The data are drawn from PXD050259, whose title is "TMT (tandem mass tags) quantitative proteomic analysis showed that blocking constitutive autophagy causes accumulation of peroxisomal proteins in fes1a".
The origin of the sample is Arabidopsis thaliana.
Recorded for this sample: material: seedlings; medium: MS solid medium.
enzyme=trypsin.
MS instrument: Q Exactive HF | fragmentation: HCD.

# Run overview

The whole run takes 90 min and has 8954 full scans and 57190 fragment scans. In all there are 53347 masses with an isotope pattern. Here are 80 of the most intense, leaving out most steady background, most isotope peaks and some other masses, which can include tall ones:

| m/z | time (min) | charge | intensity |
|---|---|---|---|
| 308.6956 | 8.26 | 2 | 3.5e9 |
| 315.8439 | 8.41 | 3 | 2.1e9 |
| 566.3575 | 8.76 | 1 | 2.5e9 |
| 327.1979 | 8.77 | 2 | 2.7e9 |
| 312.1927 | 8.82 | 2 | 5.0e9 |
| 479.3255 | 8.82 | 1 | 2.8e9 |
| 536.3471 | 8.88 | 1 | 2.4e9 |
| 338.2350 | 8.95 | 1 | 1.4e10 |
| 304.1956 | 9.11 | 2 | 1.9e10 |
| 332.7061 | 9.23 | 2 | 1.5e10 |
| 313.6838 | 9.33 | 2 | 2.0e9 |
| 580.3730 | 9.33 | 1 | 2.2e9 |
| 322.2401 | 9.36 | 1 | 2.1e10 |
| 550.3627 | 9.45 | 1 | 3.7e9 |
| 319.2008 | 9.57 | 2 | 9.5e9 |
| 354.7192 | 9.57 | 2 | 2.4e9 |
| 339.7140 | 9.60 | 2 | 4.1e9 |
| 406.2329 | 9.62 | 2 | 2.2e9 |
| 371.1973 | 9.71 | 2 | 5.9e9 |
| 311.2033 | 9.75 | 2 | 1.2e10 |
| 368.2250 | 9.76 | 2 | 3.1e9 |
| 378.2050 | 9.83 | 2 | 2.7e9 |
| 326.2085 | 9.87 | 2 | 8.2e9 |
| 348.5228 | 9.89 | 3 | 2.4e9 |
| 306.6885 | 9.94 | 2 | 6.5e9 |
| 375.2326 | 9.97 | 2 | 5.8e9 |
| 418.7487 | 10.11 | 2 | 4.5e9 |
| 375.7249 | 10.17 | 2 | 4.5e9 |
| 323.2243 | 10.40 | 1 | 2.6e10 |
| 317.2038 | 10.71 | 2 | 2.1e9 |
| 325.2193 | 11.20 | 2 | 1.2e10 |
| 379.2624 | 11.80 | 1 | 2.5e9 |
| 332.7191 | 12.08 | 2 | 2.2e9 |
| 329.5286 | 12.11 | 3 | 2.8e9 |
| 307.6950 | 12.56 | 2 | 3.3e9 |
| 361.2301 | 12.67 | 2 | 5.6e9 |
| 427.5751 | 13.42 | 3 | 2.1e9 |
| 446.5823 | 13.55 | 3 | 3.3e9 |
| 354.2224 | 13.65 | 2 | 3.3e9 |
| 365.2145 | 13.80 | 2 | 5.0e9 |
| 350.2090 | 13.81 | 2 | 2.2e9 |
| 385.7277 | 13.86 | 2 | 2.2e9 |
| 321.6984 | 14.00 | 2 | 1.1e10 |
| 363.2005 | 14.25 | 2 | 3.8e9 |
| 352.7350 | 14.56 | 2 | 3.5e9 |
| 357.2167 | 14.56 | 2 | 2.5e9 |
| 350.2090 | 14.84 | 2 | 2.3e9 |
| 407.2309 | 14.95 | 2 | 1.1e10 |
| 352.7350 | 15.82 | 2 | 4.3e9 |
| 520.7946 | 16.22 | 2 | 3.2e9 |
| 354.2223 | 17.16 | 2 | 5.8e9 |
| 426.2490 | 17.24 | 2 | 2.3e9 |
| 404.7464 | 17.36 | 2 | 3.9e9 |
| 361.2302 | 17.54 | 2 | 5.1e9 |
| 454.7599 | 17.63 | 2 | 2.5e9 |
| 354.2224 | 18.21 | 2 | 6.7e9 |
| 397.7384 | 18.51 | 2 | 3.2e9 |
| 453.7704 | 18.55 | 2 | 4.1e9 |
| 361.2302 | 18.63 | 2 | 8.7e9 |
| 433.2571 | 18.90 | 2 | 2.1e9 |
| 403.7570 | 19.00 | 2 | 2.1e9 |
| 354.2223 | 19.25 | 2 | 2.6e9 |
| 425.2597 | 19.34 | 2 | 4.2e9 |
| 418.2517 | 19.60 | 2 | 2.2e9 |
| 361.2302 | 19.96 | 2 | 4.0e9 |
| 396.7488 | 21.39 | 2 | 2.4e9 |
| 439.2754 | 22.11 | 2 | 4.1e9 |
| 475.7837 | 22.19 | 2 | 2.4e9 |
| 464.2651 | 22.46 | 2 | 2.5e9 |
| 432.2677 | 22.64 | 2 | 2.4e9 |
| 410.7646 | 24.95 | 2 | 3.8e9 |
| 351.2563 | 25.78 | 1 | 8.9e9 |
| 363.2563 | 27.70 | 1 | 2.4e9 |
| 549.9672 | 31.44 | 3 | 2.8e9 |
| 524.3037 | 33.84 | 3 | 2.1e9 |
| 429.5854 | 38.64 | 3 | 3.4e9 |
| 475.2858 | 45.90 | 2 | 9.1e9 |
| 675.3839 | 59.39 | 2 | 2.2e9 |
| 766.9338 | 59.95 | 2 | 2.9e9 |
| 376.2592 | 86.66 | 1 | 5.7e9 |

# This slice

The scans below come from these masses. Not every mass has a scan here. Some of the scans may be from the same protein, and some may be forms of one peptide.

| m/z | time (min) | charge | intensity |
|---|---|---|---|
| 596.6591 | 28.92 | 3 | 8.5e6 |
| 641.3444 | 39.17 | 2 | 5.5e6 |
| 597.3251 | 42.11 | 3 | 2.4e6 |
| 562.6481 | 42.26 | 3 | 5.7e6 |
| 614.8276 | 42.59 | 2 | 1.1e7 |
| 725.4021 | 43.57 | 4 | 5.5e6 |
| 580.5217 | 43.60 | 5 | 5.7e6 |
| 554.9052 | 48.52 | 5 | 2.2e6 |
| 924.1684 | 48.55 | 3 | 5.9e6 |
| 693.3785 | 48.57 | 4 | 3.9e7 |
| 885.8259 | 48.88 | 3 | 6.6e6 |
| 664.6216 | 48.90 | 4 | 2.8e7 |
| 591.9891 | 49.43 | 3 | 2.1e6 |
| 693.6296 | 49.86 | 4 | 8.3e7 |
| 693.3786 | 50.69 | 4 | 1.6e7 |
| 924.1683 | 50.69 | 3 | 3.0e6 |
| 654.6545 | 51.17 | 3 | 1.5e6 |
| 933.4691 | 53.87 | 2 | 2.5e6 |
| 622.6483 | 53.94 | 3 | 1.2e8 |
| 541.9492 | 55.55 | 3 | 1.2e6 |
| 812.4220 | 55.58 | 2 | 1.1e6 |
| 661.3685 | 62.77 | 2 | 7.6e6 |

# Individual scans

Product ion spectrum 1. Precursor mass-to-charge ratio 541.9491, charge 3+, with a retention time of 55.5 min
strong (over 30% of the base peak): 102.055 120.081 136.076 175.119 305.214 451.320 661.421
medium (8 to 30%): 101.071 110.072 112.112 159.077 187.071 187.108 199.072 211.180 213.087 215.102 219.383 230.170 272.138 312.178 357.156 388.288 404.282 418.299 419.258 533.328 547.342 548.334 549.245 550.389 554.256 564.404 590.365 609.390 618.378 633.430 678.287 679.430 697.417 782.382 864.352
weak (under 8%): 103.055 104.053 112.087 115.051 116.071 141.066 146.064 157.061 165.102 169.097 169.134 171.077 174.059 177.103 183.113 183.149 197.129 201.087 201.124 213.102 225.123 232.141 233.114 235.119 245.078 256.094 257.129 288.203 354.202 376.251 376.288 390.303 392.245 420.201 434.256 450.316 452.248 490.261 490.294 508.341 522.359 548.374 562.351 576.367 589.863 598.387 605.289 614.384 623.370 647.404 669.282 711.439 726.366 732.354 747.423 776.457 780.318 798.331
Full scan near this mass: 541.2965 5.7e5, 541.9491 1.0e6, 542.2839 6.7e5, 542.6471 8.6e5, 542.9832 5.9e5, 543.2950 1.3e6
Fragment annotation: 175.119 is y1 +R, 420.201 is y3 +MN, 549.245 is y4 +E, 678.287 is y5 +E, 864.352 is y7 +GE, 404.282 is b1 +[+304.2071]-V, 548.334 is b3 +SG, 661.421 is b4 +L, 272.138 is y2-NH3, 376.288 is a1, 633.430 is a4, 102.055 is immonium E, 104.053 is immonium M, 112.087 is immonium R-NH3, 305.214 is cleaved tag
First choice: [+304.2071]-VSGLVGEEEMNR - good

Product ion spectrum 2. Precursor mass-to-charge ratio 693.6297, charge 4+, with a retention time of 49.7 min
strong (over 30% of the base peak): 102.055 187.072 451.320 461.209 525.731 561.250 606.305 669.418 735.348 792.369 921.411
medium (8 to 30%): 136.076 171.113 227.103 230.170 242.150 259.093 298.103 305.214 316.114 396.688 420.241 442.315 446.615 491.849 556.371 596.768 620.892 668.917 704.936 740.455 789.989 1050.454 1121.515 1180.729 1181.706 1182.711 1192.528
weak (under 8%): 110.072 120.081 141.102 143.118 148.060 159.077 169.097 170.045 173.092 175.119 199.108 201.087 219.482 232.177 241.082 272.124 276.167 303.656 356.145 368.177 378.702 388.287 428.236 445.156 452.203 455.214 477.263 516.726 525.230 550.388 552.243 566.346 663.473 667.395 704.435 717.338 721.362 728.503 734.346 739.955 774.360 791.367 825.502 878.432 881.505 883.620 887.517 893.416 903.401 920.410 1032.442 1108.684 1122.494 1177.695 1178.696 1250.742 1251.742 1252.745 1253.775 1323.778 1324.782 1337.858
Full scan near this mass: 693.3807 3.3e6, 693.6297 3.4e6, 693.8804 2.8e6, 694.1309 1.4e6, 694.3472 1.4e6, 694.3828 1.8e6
Fragment annotation: 451.320 is y1 +K[+304.2071], 883.620 is y2 +K[+304.2071], 442.315 is y2++, 491.849 is y3++ +V, 556.371 is y4++ +E, 620.892 is y5++ +E, 669.418 is y6++ +P, 446.615 is y6+++, 704.936 is y7++ +A, 740.455 is y8++ +A, 789.989 is y9++ +V, 825.502 is y10++ +A, 420.241 is b1 +[+304.2071]-D, 477.263 is b2 +G, 606.305 is b3 +E, 735.348 is b4 +E, 792.369 is b5 +G, 921.411 is b6 +E, 1050.454 is b7 +E, 1192.528 is b9 +AA, 717.338 is b4-H2O, 774.360 is b5-H2O, 903.401 is b6-H2O, 1032.442 is b7-H2O, 893.416 is a6, 141.102 is int(AP-CO), 143.118 is int(AV-CO), 159.077 is int(GE-CO), 169.097 is int(AP), 171.113 is int(AV), 173.092 is int(EA-CO), 187.072 is int(GE), 199.108 is int(PE-CO), 201.087 is int(EA), 227.103 is int(PE), 241.082 is int(EE-H2O), 242.150 is int(AAV), 259.093 is int(EE), 272.124 is int(EAA), 298.103 is int(GEE-H2O), 316.114 is int(GEE), 356.145 is int(PEE), 445.156 is int(EEGE), 455.214 is int(PEEV), 887.517 is int(PEEVK[+304.2071]), 102.055 is immonium E, 305.214 is cleaved tag
First choice: [+304.2071]-DGEEGEEAAVAAPEEVK[+304.2071]K[+304.2071] via the M+1 peak - firm

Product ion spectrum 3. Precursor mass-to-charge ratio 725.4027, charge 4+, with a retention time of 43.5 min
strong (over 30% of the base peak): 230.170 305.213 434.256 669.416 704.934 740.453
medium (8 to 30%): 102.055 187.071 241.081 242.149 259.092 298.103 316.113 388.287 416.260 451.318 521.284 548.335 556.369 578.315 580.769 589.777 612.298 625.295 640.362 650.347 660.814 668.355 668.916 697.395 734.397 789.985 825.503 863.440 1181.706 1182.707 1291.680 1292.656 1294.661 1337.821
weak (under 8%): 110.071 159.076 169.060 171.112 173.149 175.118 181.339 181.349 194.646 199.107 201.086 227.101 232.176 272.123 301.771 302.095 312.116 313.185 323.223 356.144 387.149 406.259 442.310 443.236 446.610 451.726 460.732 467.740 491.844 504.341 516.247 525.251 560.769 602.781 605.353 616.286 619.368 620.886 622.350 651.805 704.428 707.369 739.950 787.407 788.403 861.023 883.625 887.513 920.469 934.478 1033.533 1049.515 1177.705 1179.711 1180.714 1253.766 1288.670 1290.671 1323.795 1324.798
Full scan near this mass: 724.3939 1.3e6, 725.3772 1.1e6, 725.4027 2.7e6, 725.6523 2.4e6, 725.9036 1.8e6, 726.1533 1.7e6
Fragment annotation: 451.318 is y1 +K[+304.2071], 883.625 is y2 +K[+304.2071], 442.310 is y2++, 491.844 is y3++ +V, 556.369 is y4++ +E, 620.886 is y5++ +E, 1337.821 is y6 +P, 669.416 is y6++, 446.610 is y6+++, 704.934 is y7++ +A, 740.453 is y8++ +A, 789.985 is y9++ +V, 825.503 is y10++ +A, 861.023 is y11++ +A, 548.335 is b2 +K[+304.2071]D, 605.353 is b3 +G, 734.397 is b4 +E, 863.440 is b5 +E, 920.469 is b6 +G, 460.732 is b6++, 1049.515 is b7 +E, 525.251 is b7++, 589.777 is b8++ +E, 625.295 is b9++ +A, 660.814 is b10++ +A, 451.726 is b6-H2O++, 516.247 is b7-H2O++, 580.769 is b8-H2O++, 616.286 is b9-H2O++, 651.805 is b10-H2O++, 159.076 is int(GE-CO), 169.060 is int(GE-H2O), 171.112 is int(AV), 187.071 is int(GE), 199.107 is int(PE-CO), 201.086 is int(EA), 227.101 is int(PE), 241.081 is int(EE-H2O), 242.149 is int(AAV), 259.092 is int(EE), 272.123 is int(EAA), 298.103 is int(GEE-H2O), 302.095 is int(DGE), 313.185 is int(AAVA), 316.113 is int(GEE), 356.144 is int(PEE), 387.149 is int(GEEA), 887.513 is int(PEEVK[+304.2071]), 102.055 is immonium E, 305.213 is cleaved tag
First choice: K[+304.2071]DGEEGEEAAVAAPEEVK[+304.2071]K[+304.2071] - firm

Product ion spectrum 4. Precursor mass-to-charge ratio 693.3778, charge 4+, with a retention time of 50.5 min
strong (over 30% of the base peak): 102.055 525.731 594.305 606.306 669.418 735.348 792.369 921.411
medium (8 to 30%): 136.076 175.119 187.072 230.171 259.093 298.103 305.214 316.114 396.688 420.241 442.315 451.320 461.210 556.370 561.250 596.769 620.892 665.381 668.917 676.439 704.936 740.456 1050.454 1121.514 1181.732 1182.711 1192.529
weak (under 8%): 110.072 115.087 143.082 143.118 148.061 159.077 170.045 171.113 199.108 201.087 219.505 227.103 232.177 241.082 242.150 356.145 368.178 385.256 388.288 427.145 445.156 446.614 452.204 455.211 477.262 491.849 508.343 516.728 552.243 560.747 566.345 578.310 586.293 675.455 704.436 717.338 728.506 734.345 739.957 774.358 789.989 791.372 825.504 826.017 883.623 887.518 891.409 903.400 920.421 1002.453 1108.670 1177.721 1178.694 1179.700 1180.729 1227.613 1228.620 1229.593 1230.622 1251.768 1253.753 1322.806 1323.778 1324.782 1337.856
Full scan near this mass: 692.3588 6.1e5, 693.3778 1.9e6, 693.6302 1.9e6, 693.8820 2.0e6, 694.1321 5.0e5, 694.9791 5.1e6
Against scan 3, this peptide measures about 128.10 Da lighter. The peaks in common include scan 3's y4++, y5++, y6++, y6+++, y7++, y8++, y9++ and y10++. Moved by the same mass: scan 3's b2 to 420.241 (b1 here), b3 to 477.262 (b2 here), b4 to 606.306 (b3 here), b5 to 735.348 (b4 here), b6 to 792.369 (b5 here).
Fragment annotation: 451.320 is y1 +K[+304.2071], 883.623 is y2 +K[+304.2071], 442.315 is y2++, 491.849 is y3++ +V, 556.370 is y4++ +E, 620.892 is y5++ +E, 669.418 is y6++ +P, 446.614 is y6+++, 704.936 is y7++ +A, 740.456 is y8++ +A, 789.989 is y9++ +V, 825.504 is y10++ +A, 420.241 is b1 +[+304.2071]-D, 477.262 is b2 +G, 606.306 is b3 +E, 735.348 is b4 +E, 792.369 is b5 +G, 921.411 is b6 +E, 1050.454 is b7 +E, 1192.529 is b9 +AA, 717.338 is b4-H2O, 774.358 is b5-H2O, 903.400 is b6-H2O, 578.310 is a3, 115.087 is int(AA-CO), 143.082 is int(AA), 143.118 is int(AV-CO), 159.077 is int(GE-CO), 171.113 is int(AV), 187.072 is int(GE), 199.108 is int(PE-CO), 201.087 is int(EA), 227.103 is int(PE), 241.082 is int(EE-H2O), 242.150 is int(AAV), 259.093 is int(EE), 298.103 is int(GEE-H2O), 316.114 is int(GEE), 356.145 is int(PEE), 445.156 is int(EEGE), 455.211 is int(PEEV), 887.518 is int(PEEVK[+304.2071]), 102.055 is immonium E, 305.214 is cleaved tag
First choice: [+304.2071]-DGEEGEEAAVAAPEEVK[+304.2071]K[+304.2071] - firm

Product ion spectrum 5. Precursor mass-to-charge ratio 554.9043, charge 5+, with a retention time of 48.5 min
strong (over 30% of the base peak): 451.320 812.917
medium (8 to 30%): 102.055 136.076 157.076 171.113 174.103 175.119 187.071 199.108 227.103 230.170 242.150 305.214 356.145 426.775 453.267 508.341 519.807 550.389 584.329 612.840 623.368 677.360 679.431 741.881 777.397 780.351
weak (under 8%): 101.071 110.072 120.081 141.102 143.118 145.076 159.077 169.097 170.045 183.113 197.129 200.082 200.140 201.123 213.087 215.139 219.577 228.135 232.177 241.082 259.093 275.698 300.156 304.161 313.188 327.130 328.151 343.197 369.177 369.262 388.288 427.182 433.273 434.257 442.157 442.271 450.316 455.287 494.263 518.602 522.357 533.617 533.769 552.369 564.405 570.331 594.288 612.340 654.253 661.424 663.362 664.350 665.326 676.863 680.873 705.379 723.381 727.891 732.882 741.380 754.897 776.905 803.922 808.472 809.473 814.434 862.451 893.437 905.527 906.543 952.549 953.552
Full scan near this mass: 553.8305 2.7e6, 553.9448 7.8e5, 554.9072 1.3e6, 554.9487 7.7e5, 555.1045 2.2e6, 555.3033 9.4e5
Fragment annotation: 451.320 is y1 +K[+304.2071], 550.389 is y2 +V, 275.698 is y2++, 679.431 is y3 +E, 808.472 is y4 +E, 905.527 is y5 +P, 453.267 is y5++, 369.262 is b1++ +[+304.2071]-K[+304.2071], 426.775 is b2++ +D, 455.287 is b3++ +G, 519.807 is b4++ +E, 584.329 is b5++ +E, 612.840 is b6++ +G, 677.360 is b7++ +E, 741.881 is b8++ +E, 777.397 is b9++ +A, 812.917 is b10++ +A, 862.451 is b11++ +V, 661.424 is y3-H2O, 732.882 is b8-H2O++, 141.102 is int(AP-CO), 143.118 is int(AV-CO), 159.077 is int(GE-CO), 169.097 is int(AP), 171.113 is int(AV), 187.071 is int(GE), 199.108 is int(PE-CO), 227.103 is int(PE), 241.082 is int(EE-H2O), 242.150 is int(AAV), 259.093 is int(EE), 313.188 is int(AAVA), 356.145 is int(PEE), 369.177 is int(AAPE), 427.182 is int(APEE), 102.055 is immonium E, 305.214 is cleaved tag, 809.473 is y4 isotope
First choice: [+304.2071]-K[+304.2071]DGEEGEEAAVAAPEEVK[+304.2071] - firm

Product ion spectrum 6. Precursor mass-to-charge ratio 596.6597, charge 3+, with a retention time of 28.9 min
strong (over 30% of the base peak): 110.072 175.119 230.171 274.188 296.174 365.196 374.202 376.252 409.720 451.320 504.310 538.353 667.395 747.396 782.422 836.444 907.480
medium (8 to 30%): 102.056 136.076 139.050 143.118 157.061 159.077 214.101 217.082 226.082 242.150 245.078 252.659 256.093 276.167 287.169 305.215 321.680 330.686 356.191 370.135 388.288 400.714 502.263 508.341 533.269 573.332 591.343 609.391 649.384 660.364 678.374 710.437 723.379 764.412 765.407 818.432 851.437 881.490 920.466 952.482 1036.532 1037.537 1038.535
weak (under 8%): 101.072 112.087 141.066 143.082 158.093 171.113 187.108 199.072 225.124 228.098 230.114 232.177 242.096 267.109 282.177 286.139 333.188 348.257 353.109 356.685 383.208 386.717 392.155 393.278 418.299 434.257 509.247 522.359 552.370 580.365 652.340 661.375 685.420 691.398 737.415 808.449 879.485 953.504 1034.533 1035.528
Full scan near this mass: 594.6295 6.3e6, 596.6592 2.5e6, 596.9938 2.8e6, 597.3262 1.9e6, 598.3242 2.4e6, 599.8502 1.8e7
Fragment annotation: 451.320 is y1 +K[+304.2071], 538.353 is y2 +S, 667.395 is y3 +E, 782.422 is y4 +D, 881.490 is y5 +V, 376.252 is b1 +[+304.2071]-A, 504.310 is b2 +Q, 591.343 is b3 +S, 678.374 is b4 +S, 765.407 is b5 +S, 836.444 is b6 +A, 907.480 is b7 +A, 649.384 is y3-H2O, 764.412 is y4-H2O, 573.332 is b3-H2O, 660.364 is b4-H2O, 747.396 is b5-H2O, 818.432 is b6-H2O, 348.257 is a1, 737.415 is a5, 808.449 is a6, 879.485 is a7, 141.066 is int(SA-H2O), 143.082 is int(AA), 143.118 is int(AV-CO), 159.077 is int(SA), 171.113 is int(AV), 199.072 is int(ES-H2O), 217.082 is int(ES), 230.114 is int(SAA), 242.150 is int(AAV), 245.078 is int(DE), 286.139 is int(AVD), 101.072 is immonium Q, 102.056 is immonium E, 305.215 is cleaved tag
First choice: [+304.2071]-AQSSSAAVDESK[+304.2071] - firm

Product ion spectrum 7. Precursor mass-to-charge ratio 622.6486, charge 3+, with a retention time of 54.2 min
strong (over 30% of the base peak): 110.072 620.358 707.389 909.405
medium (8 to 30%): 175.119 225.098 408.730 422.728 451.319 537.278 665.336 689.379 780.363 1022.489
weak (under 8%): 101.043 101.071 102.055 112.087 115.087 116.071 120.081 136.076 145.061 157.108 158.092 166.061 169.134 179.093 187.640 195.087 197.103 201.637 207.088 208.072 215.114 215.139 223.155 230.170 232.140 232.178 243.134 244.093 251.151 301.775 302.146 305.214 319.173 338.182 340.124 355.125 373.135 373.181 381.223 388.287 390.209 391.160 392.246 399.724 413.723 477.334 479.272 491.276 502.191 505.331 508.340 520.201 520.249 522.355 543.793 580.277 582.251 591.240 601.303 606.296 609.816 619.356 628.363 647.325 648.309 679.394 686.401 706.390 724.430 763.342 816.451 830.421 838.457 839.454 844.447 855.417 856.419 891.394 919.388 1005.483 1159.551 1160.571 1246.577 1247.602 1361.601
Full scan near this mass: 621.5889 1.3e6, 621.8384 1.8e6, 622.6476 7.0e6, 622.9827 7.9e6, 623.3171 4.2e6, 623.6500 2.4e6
Fragment annotation: 175.119 is y1 +R, 232.140 is y2 +G, 319.173 is y3 +S, 390.209 is y4 +A, 537.278 is y5 +F, 665.336 is y6 +Q, 780.363 is y7 +D, 909.405 is y8 +E, 1022.489 is y9 +I, 1159.551 is y10 +H, 580.277 is y10++, 1246.577 is y11 +S, 1361.601 is y12 +D, 392.246 is b1 +[+304.2071]-S, 505.331 is b2 +L, 620.358 is b3 +D, 707.389 is b4 +S, 844.447 is b5 +H, 422.728 is b5++, 479.272 is b6++ +I, 543.793 is b7++ +E, 601.303 is b8++ +D, 157.108 is y1-H2O, 158.092 is y1-NH3, 215.114 is y2-NH3, 302.146 is y3-NH3, 373.181 is y4-NH3, 520.249 is y5-NH3, 647.325 is y6-H2O, 648.309 is y6-NH3, 763.342 is y7-NH3, 891.394 is y8-H2O, 689.379 is b4-H2O, 413.723 is b5-H2O++, 477.334 is a2, 679.394 is a4, 816.451 is a5, 145.061 is int(SG), 197.103 is int(SH-CO), 207.088 is int(SH-H2O), 215.139 is int(IE-CO), 223.155 is int(HI-CO), 225.098 is int(SH), 243.134 is int(IE), 244.093 is int(DQ), 251.151 is int(HI), 338.182 is int(SHI), 340.124 is int(DSH), 355.125 is int(EDQ-H2O), 373.135 is int(EDQ), 391.160 is int(DQF), 520.201 is int(EDQF), 101.071 is immonium Q, 102.055 is immonium E, 110.072 is immonium H, 112.087 is immonium R-NH3, 120.081 is immonium F, 305.214 is cleaved tag
First choice: [+304.2071]-SLDSHIEDQFASGR - firm

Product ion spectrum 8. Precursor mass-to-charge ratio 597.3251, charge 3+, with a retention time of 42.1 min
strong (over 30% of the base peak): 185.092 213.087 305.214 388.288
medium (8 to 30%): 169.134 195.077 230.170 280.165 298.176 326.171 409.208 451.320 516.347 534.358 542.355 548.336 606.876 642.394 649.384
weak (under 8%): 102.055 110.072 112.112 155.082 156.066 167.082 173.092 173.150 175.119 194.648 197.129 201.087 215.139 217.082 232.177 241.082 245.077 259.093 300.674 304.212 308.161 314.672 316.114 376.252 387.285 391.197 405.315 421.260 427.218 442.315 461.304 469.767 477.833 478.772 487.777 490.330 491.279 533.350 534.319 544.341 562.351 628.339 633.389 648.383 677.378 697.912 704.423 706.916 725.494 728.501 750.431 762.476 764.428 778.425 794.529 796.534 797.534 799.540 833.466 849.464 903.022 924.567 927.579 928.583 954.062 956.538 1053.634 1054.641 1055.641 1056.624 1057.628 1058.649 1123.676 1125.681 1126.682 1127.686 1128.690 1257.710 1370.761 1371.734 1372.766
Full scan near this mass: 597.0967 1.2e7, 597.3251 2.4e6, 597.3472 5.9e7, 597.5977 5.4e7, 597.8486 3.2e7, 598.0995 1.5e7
Fragment annotation: 451.320 is y1 +K[+304.2071], 376.252 is b1 +[+304.2071]-A, 534.319 is b3 +AS, 633.389 is b4 +V, 704.423 is b5 +A, 833.466 is b6 +E, 534.358 is y2-CH4SO, 102.055 is immonium E, 305.214 is cleaved tag
First choice: [+304.2071]-AASVAEEETM[+15.9949]K[+304.2071] - good

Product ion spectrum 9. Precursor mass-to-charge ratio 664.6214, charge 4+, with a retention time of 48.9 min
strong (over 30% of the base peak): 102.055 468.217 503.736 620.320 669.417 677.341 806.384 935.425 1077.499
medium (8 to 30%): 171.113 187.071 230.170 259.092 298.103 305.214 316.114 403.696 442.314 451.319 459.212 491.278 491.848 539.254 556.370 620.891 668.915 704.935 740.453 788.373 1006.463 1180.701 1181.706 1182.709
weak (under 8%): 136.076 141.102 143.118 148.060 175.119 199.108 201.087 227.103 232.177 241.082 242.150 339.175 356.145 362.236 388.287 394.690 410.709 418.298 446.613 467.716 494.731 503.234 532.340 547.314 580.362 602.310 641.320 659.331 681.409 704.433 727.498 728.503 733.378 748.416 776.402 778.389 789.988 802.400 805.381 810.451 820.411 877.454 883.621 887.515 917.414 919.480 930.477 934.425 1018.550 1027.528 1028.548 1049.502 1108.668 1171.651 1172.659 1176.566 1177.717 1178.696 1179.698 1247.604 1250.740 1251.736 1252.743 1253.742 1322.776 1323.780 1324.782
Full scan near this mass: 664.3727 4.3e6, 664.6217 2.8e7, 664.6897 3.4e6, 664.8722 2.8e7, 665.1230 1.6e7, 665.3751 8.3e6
Relative to scan 4, this peptide measures about 115.03 Da lighter. Shared peaks include scan 4's y3++, y4++, y5++, y6++, y6+++, y7++, y8++ and y9++. Shifted by that mass: that scan's b2 to 362.236 (b1 here), b3 to 491.278 (b2 here), b4 to 620.320 (b3 here), b5 to 677.341 (b4 here), b6 to 806.384 (b5 here).
Fragment annotation: 451.319 is y1 +K[+304.2071], 883.621 is y2 +K[+304.2071], 442.314 is y2++, 491.848 is y3++ +V, 556.370 is y4++ +E, 620.891 is y5++ +E, 669.417 is y6++ +P, 446.613 is y6+++, 704.935 is y7++ +A, 740.453 is y8++ +A, 789.988 is y9++ +V, 362.236 is b1 +[+304.2071]-G, 491.278 is b2 +E, 620.320 is b3 +E, 677.341 is b4 +G, 806.384 is b5 +E, 935.425 is b6 +E, 1006.463 is b7 +A, 1077.499 is b8 +A, 1176.566 is b9 +V, 1247.604 is b10 +A, 602.310 is b3-H2O, 659.331 is b4-H2O, 788.373 is b5-H2O, 917.414 is b6-H2O, 778.389 is a5, 1049.502 is a8, 143.118 is int(AV-CO), 171.113 is int(AV), 187.071 is int(EG), 199.108 is int(PE-CO), 201.087 is int(EA), 227.103 is int(PE), 241.082 is int(EE-H2O), 242.150 is int(AAV), 259.092 is int(EE), 298.103 is int(EEG-H2O), 316.114 is int(EEG), 356.145 is int(PEE), 887.515 is int(PEEVK[+304.2071]), 102.055 is immonium E, 305.214 is cleaved tag
First choice: [+304.2071]-GEEGEEAAVAAPEEVK[+304.2071]K[+304.2071] - firm

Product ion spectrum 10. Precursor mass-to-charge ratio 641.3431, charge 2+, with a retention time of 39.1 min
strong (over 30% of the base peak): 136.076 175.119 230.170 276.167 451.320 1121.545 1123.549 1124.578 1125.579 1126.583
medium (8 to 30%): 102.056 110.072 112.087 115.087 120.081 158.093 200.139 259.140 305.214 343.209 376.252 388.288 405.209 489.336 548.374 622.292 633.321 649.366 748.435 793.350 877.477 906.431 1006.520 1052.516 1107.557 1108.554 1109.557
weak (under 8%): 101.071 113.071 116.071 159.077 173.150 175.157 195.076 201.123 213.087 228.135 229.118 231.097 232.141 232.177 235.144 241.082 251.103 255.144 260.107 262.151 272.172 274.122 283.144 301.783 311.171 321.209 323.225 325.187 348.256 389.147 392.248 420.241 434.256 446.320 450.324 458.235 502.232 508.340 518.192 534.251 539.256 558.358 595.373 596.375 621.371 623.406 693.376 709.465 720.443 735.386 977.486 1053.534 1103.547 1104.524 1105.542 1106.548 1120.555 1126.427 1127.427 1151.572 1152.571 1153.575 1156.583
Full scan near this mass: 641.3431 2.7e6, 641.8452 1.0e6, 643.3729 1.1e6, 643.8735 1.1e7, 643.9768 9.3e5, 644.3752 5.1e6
Fragment annotation: 175.119 is y1 +R, 276.167 is y2 +T, 405.209 is y3 +E, 534.251 is y4 +E, 633.321 is y5 +V, 793.350 is y6 +C[+57.0215], 906.431 is y7 +L, 376.252 is b1 +[+304.2071]-A, 489.336 is b2 +L, 649.366 is b3 +C[+57.0215], 748.435 is b4 +V, 877.477 is b5 +E, 1006.520 is b6 +E, 1107.557 is b7 +T, 158.093 is y1-NH3, 259.140 is y2-NH3, 348.256 is a1, 621.371 is a3, 720.443 is a4, 389.147 is int(C[+57.0215]VE), 502.232 is int(LC[+57.0215]VE), 518.192 is int(C[+57.0215]VEE), 102.056 is immonium E, 112.087 is immonium R-NH3, 305.214 is cleaved tag, 1108.554 is b7 isotope, 1109.557 is b7 2nd isotope
First choice: [+304.2071]-ALC[+57.0215]VEETR - firm

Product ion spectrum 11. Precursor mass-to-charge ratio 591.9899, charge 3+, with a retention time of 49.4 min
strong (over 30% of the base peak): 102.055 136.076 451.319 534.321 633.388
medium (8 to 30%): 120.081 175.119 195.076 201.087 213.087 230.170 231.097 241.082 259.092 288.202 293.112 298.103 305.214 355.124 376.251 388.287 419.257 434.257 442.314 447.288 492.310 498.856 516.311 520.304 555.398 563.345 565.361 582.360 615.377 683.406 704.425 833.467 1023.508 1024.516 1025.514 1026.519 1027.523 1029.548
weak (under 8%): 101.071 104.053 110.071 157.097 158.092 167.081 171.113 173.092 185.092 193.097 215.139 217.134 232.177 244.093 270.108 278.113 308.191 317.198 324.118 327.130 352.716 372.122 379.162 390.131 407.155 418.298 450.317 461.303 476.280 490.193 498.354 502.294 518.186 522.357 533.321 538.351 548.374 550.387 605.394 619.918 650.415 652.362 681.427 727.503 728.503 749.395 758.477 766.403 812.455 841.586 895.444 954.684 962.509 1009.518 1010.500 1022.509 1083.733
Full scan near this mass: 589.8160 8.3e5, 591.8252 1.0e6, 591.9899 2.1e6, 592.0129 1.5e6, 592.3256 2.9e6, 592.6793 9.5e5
Relative to scan 8, the neutral mass is about 16.01 Da lighter. Recurring here: that scan's b1, b3, b4, b5, b6 and y1.
Fragment annotation: 451.319 is y1 +K[+304.2071], 582.360 is y2 +M, 683.406 is y3 +T, 812.455 is y4 +E, 376.251 is b1 +[+304.2071]-A, 447.288 is b2 +A, 534.321 is b3 +S, 633.388 is b4 +V, 704.425 is b5 +A, 833.467 is b6 +E, 962.509 is b7 +E, 516.311 is b3-H2O, 615.377 is b4-H2O, 605.394 is a4, 102.055 is immonium E, 104.053 is immonium M, 305.214 is cleaved tag
First choice: [+304.2071]-AASVAEEETMK[+304.2071] - firm
Probably co-isolated: [+304.2071]-EFANELR (2+, m/z 591.82): 175.119 is y1, 288.202 is y2, 652.362 is b3, 749.395 is y6, 766.403 is b4, 895.444 is b5

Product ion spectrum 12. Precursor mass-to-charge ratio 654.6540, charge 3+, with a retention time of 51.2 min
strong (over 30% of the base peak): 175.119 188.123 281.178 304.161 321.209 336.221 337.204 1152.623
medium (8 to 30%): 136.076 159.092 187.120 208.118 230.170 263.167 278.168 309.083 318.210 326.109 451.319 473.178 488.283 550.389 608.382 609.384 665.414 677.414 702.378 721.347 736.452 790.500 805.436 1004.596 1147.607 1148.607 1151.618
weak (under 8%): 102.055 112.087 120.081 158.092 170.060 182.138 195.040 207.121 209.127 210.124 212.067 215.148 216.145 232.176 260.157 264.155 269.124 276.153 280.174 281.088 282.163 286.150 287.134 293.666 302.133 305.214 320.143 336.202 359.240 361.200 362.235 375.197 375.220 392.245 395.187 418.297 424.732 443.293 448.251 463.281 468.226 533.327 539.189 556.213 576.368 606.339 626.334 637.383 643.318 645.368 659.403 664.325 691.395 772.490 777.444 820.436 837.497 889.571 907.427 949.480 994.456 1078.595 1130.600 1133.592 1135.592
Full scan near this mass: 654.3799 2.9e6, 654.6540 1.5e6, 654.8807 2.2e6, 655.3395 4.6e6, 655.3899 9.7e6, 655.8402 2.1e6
Fragment annotation: 175.119 is y1 +R, 448.251 is y4 +ATT, 664.325 is y6 +SE, 721.347 is y7 +G, 907.427 is y8 +W, 994.456 is y9 +S, 418.297 is b1 +[+304.2071]-L, 533.327 is b2 +D, 691.395 is b4 +TG, 805.436 is b5 +N, 158.092 is y1-NH3, 777.444 is a5, 102.055 is immonium E, 112.087 is immonium R-NH3, 136.076 is immonium Y, 159.092 is immonium W, 305.214 is cleaved tag
First choice: [+304.2071]-LDTGNYSWGSEATTR - good
Probably co-isolated: [+304.2071]-SVDVDELAR (2+, m/z 654.36): 359.240 is y3, 488.283 is y4, 606.339 is b3, 702.378 is y6, 820.436 is b5, 949.480 is b6

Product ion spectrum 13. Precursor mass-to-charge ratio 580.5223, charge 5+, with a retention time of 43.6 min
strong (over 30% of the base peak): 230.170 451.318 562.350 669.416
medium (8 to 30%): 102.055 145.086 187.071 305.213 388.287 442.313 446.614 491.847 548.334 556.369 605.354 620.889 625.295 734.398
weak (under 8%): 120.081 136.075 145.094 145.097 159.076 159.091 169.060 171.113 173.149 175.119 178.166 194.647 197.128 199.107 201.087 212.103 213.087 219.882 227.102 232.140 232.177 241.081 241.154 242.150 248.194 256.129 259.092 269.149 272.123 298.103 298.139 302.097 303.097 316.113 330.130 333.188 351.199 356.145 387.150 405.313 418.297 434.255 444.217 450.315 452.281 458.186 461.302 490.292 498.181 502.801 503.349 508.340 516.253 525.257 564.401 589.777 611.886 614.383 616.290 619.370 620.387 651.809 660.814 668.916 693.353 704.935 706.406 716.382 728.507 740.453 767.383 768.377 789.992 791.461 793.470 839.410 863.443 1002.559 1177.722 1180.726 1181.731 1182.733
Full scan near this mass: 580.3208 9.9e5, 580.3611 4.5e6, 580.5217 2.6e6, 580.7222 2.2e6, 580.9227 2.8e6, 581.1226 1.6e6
The same neutral mass as scan 3, in a different charge state and at about the same time. Recurring here: scan 3's y3++, y4++, y5++, y6++, y6+++, y7++, y8++ and y9++.
Fragment annotation: 451.318 is y1 +K[+304.2071], 442.313 is y2++ +K[+304.2071], 491.847 is y3++ +V, 556.369 is y4++ +E, 620.889 is y5++ +E, 669.416 is y6++ +P, 446.614 is y6+++, 704.935 is y7++ +A, 740.453 is y8++ +A, 789.992 is y9++ +V, 548.334 is b2 +K[+304.2071]D, 605.354 is b3 +G, 734.398 is b4 +E, 863.443 is b5 +E, 525.257 is b7++ +GE, 589.777 is b8++ +E, 625.295 is b9++ +A, 660.814 is b10++ +A, 611.886 is y5-H2O++, 716.382 is b4-H2O, 516.253 is b7-H2O++, 616.290 is b9-H2O++, 651.809 is b10-H2O++, 405.313 is a1, 706.406 is a4, 242.150 is int(AAV), 272.123 is int(EAA), 298.103 is int(GEE-H2O), 298.139 is int(APE), 302.097 is int(DGE), 316.113 is int(GEE), 330.130 is int(EEA), 356.145 is int(PEE), 387.150 is int(GEEA), 102.055 is immonium E, 305.213 is cleaved tag
First choice: K[+304.2071]DGEEGEEAAVAAPEEVK[+304.2071]K[+304.2071] - firm

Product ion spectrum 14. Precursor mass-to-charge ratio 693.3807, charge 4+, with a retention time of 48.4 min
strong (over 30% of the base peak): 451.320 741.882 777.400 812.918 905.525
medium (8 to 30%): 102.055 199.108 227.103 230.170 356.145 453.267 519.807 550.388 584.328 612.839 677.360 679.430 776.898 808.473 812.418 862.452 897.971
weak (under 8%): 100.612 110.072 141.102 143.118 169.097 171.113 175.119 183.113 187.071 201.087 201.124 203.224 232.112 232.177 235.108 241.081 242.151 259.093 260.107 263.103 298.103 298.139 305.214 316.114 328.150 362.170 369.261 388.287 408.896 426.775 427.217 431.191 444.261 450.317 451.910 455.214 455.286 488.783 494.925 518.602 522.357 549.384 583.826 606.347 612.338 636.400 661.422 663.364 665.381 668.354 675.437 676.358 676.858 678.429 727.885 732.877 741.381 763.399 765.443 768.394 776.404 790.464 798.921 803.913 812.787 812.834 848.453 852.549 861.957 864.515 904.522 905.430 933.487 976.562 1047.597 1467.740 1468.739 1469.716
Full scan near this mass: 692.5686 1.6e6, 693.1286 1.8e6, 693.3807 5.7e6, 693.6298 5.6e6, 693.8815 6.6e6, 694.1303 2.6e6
Same neutral mass as scan 5, in a different charge state and at about the same time. The peaks in common include that scan's b10++, b11++, y1, y2, y3, y4, y5 and y5++.
Fragment annotation: 451.320 is y1 +K[+304.2071], 550.388 is y2 +V, 679.430 is y3 +E, 808.473 is y4 +E, 905.525 is y5 +P, 453.267 is y5++, 976.562 is y6 +A, 488.783 is y6++, 1047.597 is y7 +A, 369.261 is b1++ +[+304.2071]-K[+304.2071], 852.549 is b2 +D, 426.775 is b2++, 455.286 is b3++ +G, 519.807 is b4++ +E, 584.328 is b5++ +E, 612.839 is b6++ +G, 677.360 is b7++ +E, 741.882 is b8++ +E, 777.400 is b9++ +A, 812.918 is b10++ +A, 862.452 is b11++ +V, 897.971 is b12++ +A, 933.487 is b13++ +A, 661.422 is y3-H2O, 790.464 is y4-H2O, 444.261 is y5-H2O++, 668.354 is b7-H2O++, 732.877 is b8-H2O++, 768.394 is b9-H2O++, 803.913 is b10-H2O++, 141.102 is int(AP-CO), 143.118 is int(AV-CO), 169.097 is int(AP), 171.113 is int(AV), 187.071 is int(GE), 199.108 is int(PE-CO), 201.087 is int(EA), 227.103 is int(PE), 241.081 is int(EE-H2O), 242.151 is int(AAV), 259.093 is int(EE), 298.103 is int(GEE-H2O), 298.139 is int(APE), 316.114 is int(GEE), 356.145 is int(PEE), 455.214 is int(PEEV), 102.055 is immonium E, 305.214 is cleaved tag
First choice: [+304.2071]-K[+304.2071]DGEEGEEAAVAAPEEVK[+304.2071] - firm

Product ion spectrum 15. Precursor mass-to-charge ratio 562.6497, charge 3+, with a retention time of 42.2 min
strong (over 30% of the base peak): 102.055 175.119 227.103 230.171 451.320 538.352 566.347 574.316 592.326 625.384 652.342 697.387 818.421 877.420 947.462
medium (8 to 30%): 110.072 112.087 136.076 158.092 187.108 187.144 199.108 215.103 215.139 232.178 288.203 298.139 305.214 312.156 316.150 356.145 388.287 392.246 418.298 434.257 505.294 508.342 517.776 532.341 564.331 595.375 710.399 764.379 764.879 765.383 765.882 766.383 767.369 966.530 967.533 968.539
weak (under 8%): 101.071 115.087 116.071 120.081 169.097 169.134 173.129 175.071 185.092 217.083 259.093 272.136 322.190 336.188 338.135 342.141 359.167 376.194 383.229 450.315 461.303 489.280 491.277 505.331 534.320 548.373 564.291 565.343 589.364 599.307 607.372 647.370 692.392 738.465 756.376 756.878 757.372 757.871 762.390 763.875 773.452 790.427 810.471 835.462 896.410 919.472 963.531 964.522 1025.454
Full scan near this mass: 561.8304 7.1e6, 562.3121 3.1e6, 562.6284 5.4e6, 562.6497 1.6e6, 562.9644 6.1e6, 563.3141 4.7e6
Fragment annotation: 451.320 is y1 +K[+304.2071], 538.352 is y2 +S, 625.384 is y3 +S, 738.465 is y4 +L, 434.257 is b1 +[+304.2071]-E, 505.294 is b2 +A, 592.326 is b3 +S, 818.421 is b5 +PE, 947.462 is b6 +E, 607.372 is y3-H2O, 574.316 is b3-H2O, 564.331 is a3, 790.427 is a5, 919.472 is a6, 338.135 is int(PEE-H2O), 356.145 is int(PEE), 102.055 is immonium E, 305.214 is cleaved tag
First choice: [+304.2071]-EASPEELSSK[+304.2071] via the M+1 peak - firm

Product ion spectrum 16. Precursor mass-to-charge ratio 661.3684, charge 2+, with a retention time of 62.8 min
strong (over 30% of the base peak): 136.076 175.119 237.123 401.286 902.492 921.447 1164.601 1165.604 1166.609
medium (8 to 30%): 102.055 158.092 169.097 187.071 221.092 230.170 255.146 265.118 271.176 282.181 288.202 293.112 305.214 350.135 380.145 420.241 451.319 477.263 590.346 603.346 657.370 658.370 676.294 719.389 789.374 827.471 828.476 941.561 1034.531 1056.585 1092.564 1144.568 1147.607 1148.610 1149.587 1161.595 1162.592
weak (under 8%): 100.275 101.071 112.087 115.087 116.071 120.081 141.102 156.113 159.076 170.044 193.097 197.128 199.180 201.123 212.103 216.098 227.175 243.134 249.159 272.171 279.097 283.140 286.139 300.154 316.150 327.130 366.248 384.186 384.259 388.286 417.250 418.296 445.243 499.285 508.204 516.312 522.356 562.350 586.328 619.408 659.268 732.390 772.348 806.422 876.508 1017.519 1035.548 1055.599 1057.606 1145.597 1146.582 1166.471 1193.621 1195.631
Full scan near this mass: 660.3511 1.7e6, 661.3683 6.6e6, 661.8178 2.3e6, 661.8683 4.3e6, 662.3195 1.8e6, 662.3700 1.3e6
Fragment annotation: 175.119 is y1 +R, 288.202 is y2 +L, 401.286 is y3 +L, 516.312 is y4 +D, 603.346 is y5 +S, 732.390 is y6 +E, 902.492 is y8 +GL, 420.241 is b1 +[+304.2071]-D, 477.263 is b2 +G, 590.346 is b3 +L, 719.389 is b4 +E, 806.422 is b5 +S, 921.447 is b6 +D, 1034.531 is b7 +L, 1147.607 is b8 +L, 158.092 is y1-NH3, 271.176 is y2-NH3, 384.259 is y3-NH3, 499.285 is y4-NH3, 562.350 is a3, 300.154 is int(GLE), 316.150 is int(SDL), 102.055 is immonium E, 112.087 is immonium R-NH3, 305.214 is cleaved tag, 1148.610 is b8 isotope
First choice: [+304.2071]-DGLESDLLR - firm

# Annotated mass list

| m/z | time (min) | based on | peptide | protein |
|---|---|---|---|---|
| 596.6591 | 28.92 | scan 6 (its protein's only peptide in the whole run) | [+304.2071]-AQSSSAAVDESK[+304.2071] | HISN6A (rests on one peptide) |
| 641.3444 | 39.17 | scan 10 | [+304.2071]-ALC[+57.0215]VEETR | GEBP |
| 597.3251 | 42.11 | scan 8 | [+304.2071]-AASVAEEETM[+15.9949]K[+304.2071] | GEBP |
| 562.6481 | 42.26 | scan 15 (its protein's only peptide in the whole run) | [+304.2071]-EASPEELSSK[+304.2071] via the M+1 peak | At5g15980 (rests on one peptide) |
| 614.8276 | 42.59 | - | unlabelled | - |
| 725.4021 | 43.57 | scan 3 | K[+304.2071]DGEEGEEAAVAAPEEVK[+304.2071]K[+304.2071] | RPS8A |
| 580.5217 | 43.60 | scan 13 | K[+304.2071]DGEEGEEAAVAAPEEVK[+304.2071]K[+304.2071] | RPS8A |
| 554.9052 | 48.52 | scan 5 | [+304.2071]-K[+304.2071]DGEEGEEAAVAAPEEVK[+304.2071] | RPS8A |
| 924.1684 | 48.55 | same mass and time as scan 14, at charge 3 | [+304.2071]-K[+304.2071]DGEEGEEAAVAAPEEVK[+304.2071] | RPS8A |
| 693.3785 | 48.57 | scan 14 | [+304.2071]-K[+304.2071]DGEEGEEAAVAAPEEVK[+304.2071] | RPS8A |
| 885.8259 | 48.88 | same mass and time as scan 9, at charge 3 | [+304.2071]-GEEGEEAAVAAPEEVK[+304.2071]K[+304.2071] | RPS8A |
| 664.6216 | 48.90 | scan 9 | [+304.2071]-GEEGEEAAVAAPEEVK[+304.2071]K[+304.2071] | RPS8A |
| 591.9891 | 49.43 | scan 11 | [+304.2071]-AASVAEEETMK[+304.2071] | GEBP |
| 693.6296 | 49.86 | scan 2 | [+304.2071]-DGEEGEEAAVAAPEEVK[+304.2071]K[+304.2071] via the M+1 peak | RPS8A |
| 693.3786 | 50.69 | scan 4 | [+304.2071]-DGEEGEEAAVAAPEEVK[+304.2071]K[+304.2071] | RPS8A |
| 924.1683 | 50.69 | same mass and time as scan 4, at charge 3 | [+304.2071]-DGEEGEEAAVAAPEEVK[+304.2071]K[+304.2071] | RPS8A |
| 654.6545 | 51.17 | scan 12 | [+304.2071]-LDTGNYSWGSEATTR | RPS8A |
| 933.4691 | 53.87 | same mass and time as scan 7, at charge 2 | [+304.2071]-SLDSHIEDQFASGR | RPS8A |
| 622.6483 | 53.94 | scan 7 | [+304.2071]-SLDSHIEDQFASGR | RPS8A |
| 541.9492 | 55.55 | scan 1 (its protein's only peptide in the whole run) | [+304.2071]-VSGLVGEEEMNR | At5g33370 (rests on one peptide) |
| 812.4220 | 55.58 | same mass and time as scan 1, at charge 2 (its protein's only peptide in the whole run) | [+304.2071]-VSGLVGEEEMNR | At5g33370 (rests on one peptide) |
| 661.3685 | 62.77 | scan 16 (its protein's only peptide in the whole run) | [+304.2071]-DGLESDLLR | At5g15980 (rests on one peptide) |

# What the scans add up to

- Scans 2, 3, 4, 5, 7, 9, 12, 13 and 14: 6 peptides of Small ribosomal subunit protein eS8z (RPS8A, Q93VG5). These scans cover residues 61-75, 134-152 and 168-181 of its 222 residues.
- Scans 8, 10 and 11: 2 peptides of GLABROUS1 enhancer-binding protein (GEBP, Q9ASZ1). These scans cover residues 37-47 and 276-283 of its 302 residues.
- Scans 15 and 16: 2 peptides of Small ribosomal subunit protein mS81 (rPPR8) (At5g15980, Q8LPF1). These scans cover residues 142-151 and 198-206 of its 668 residues.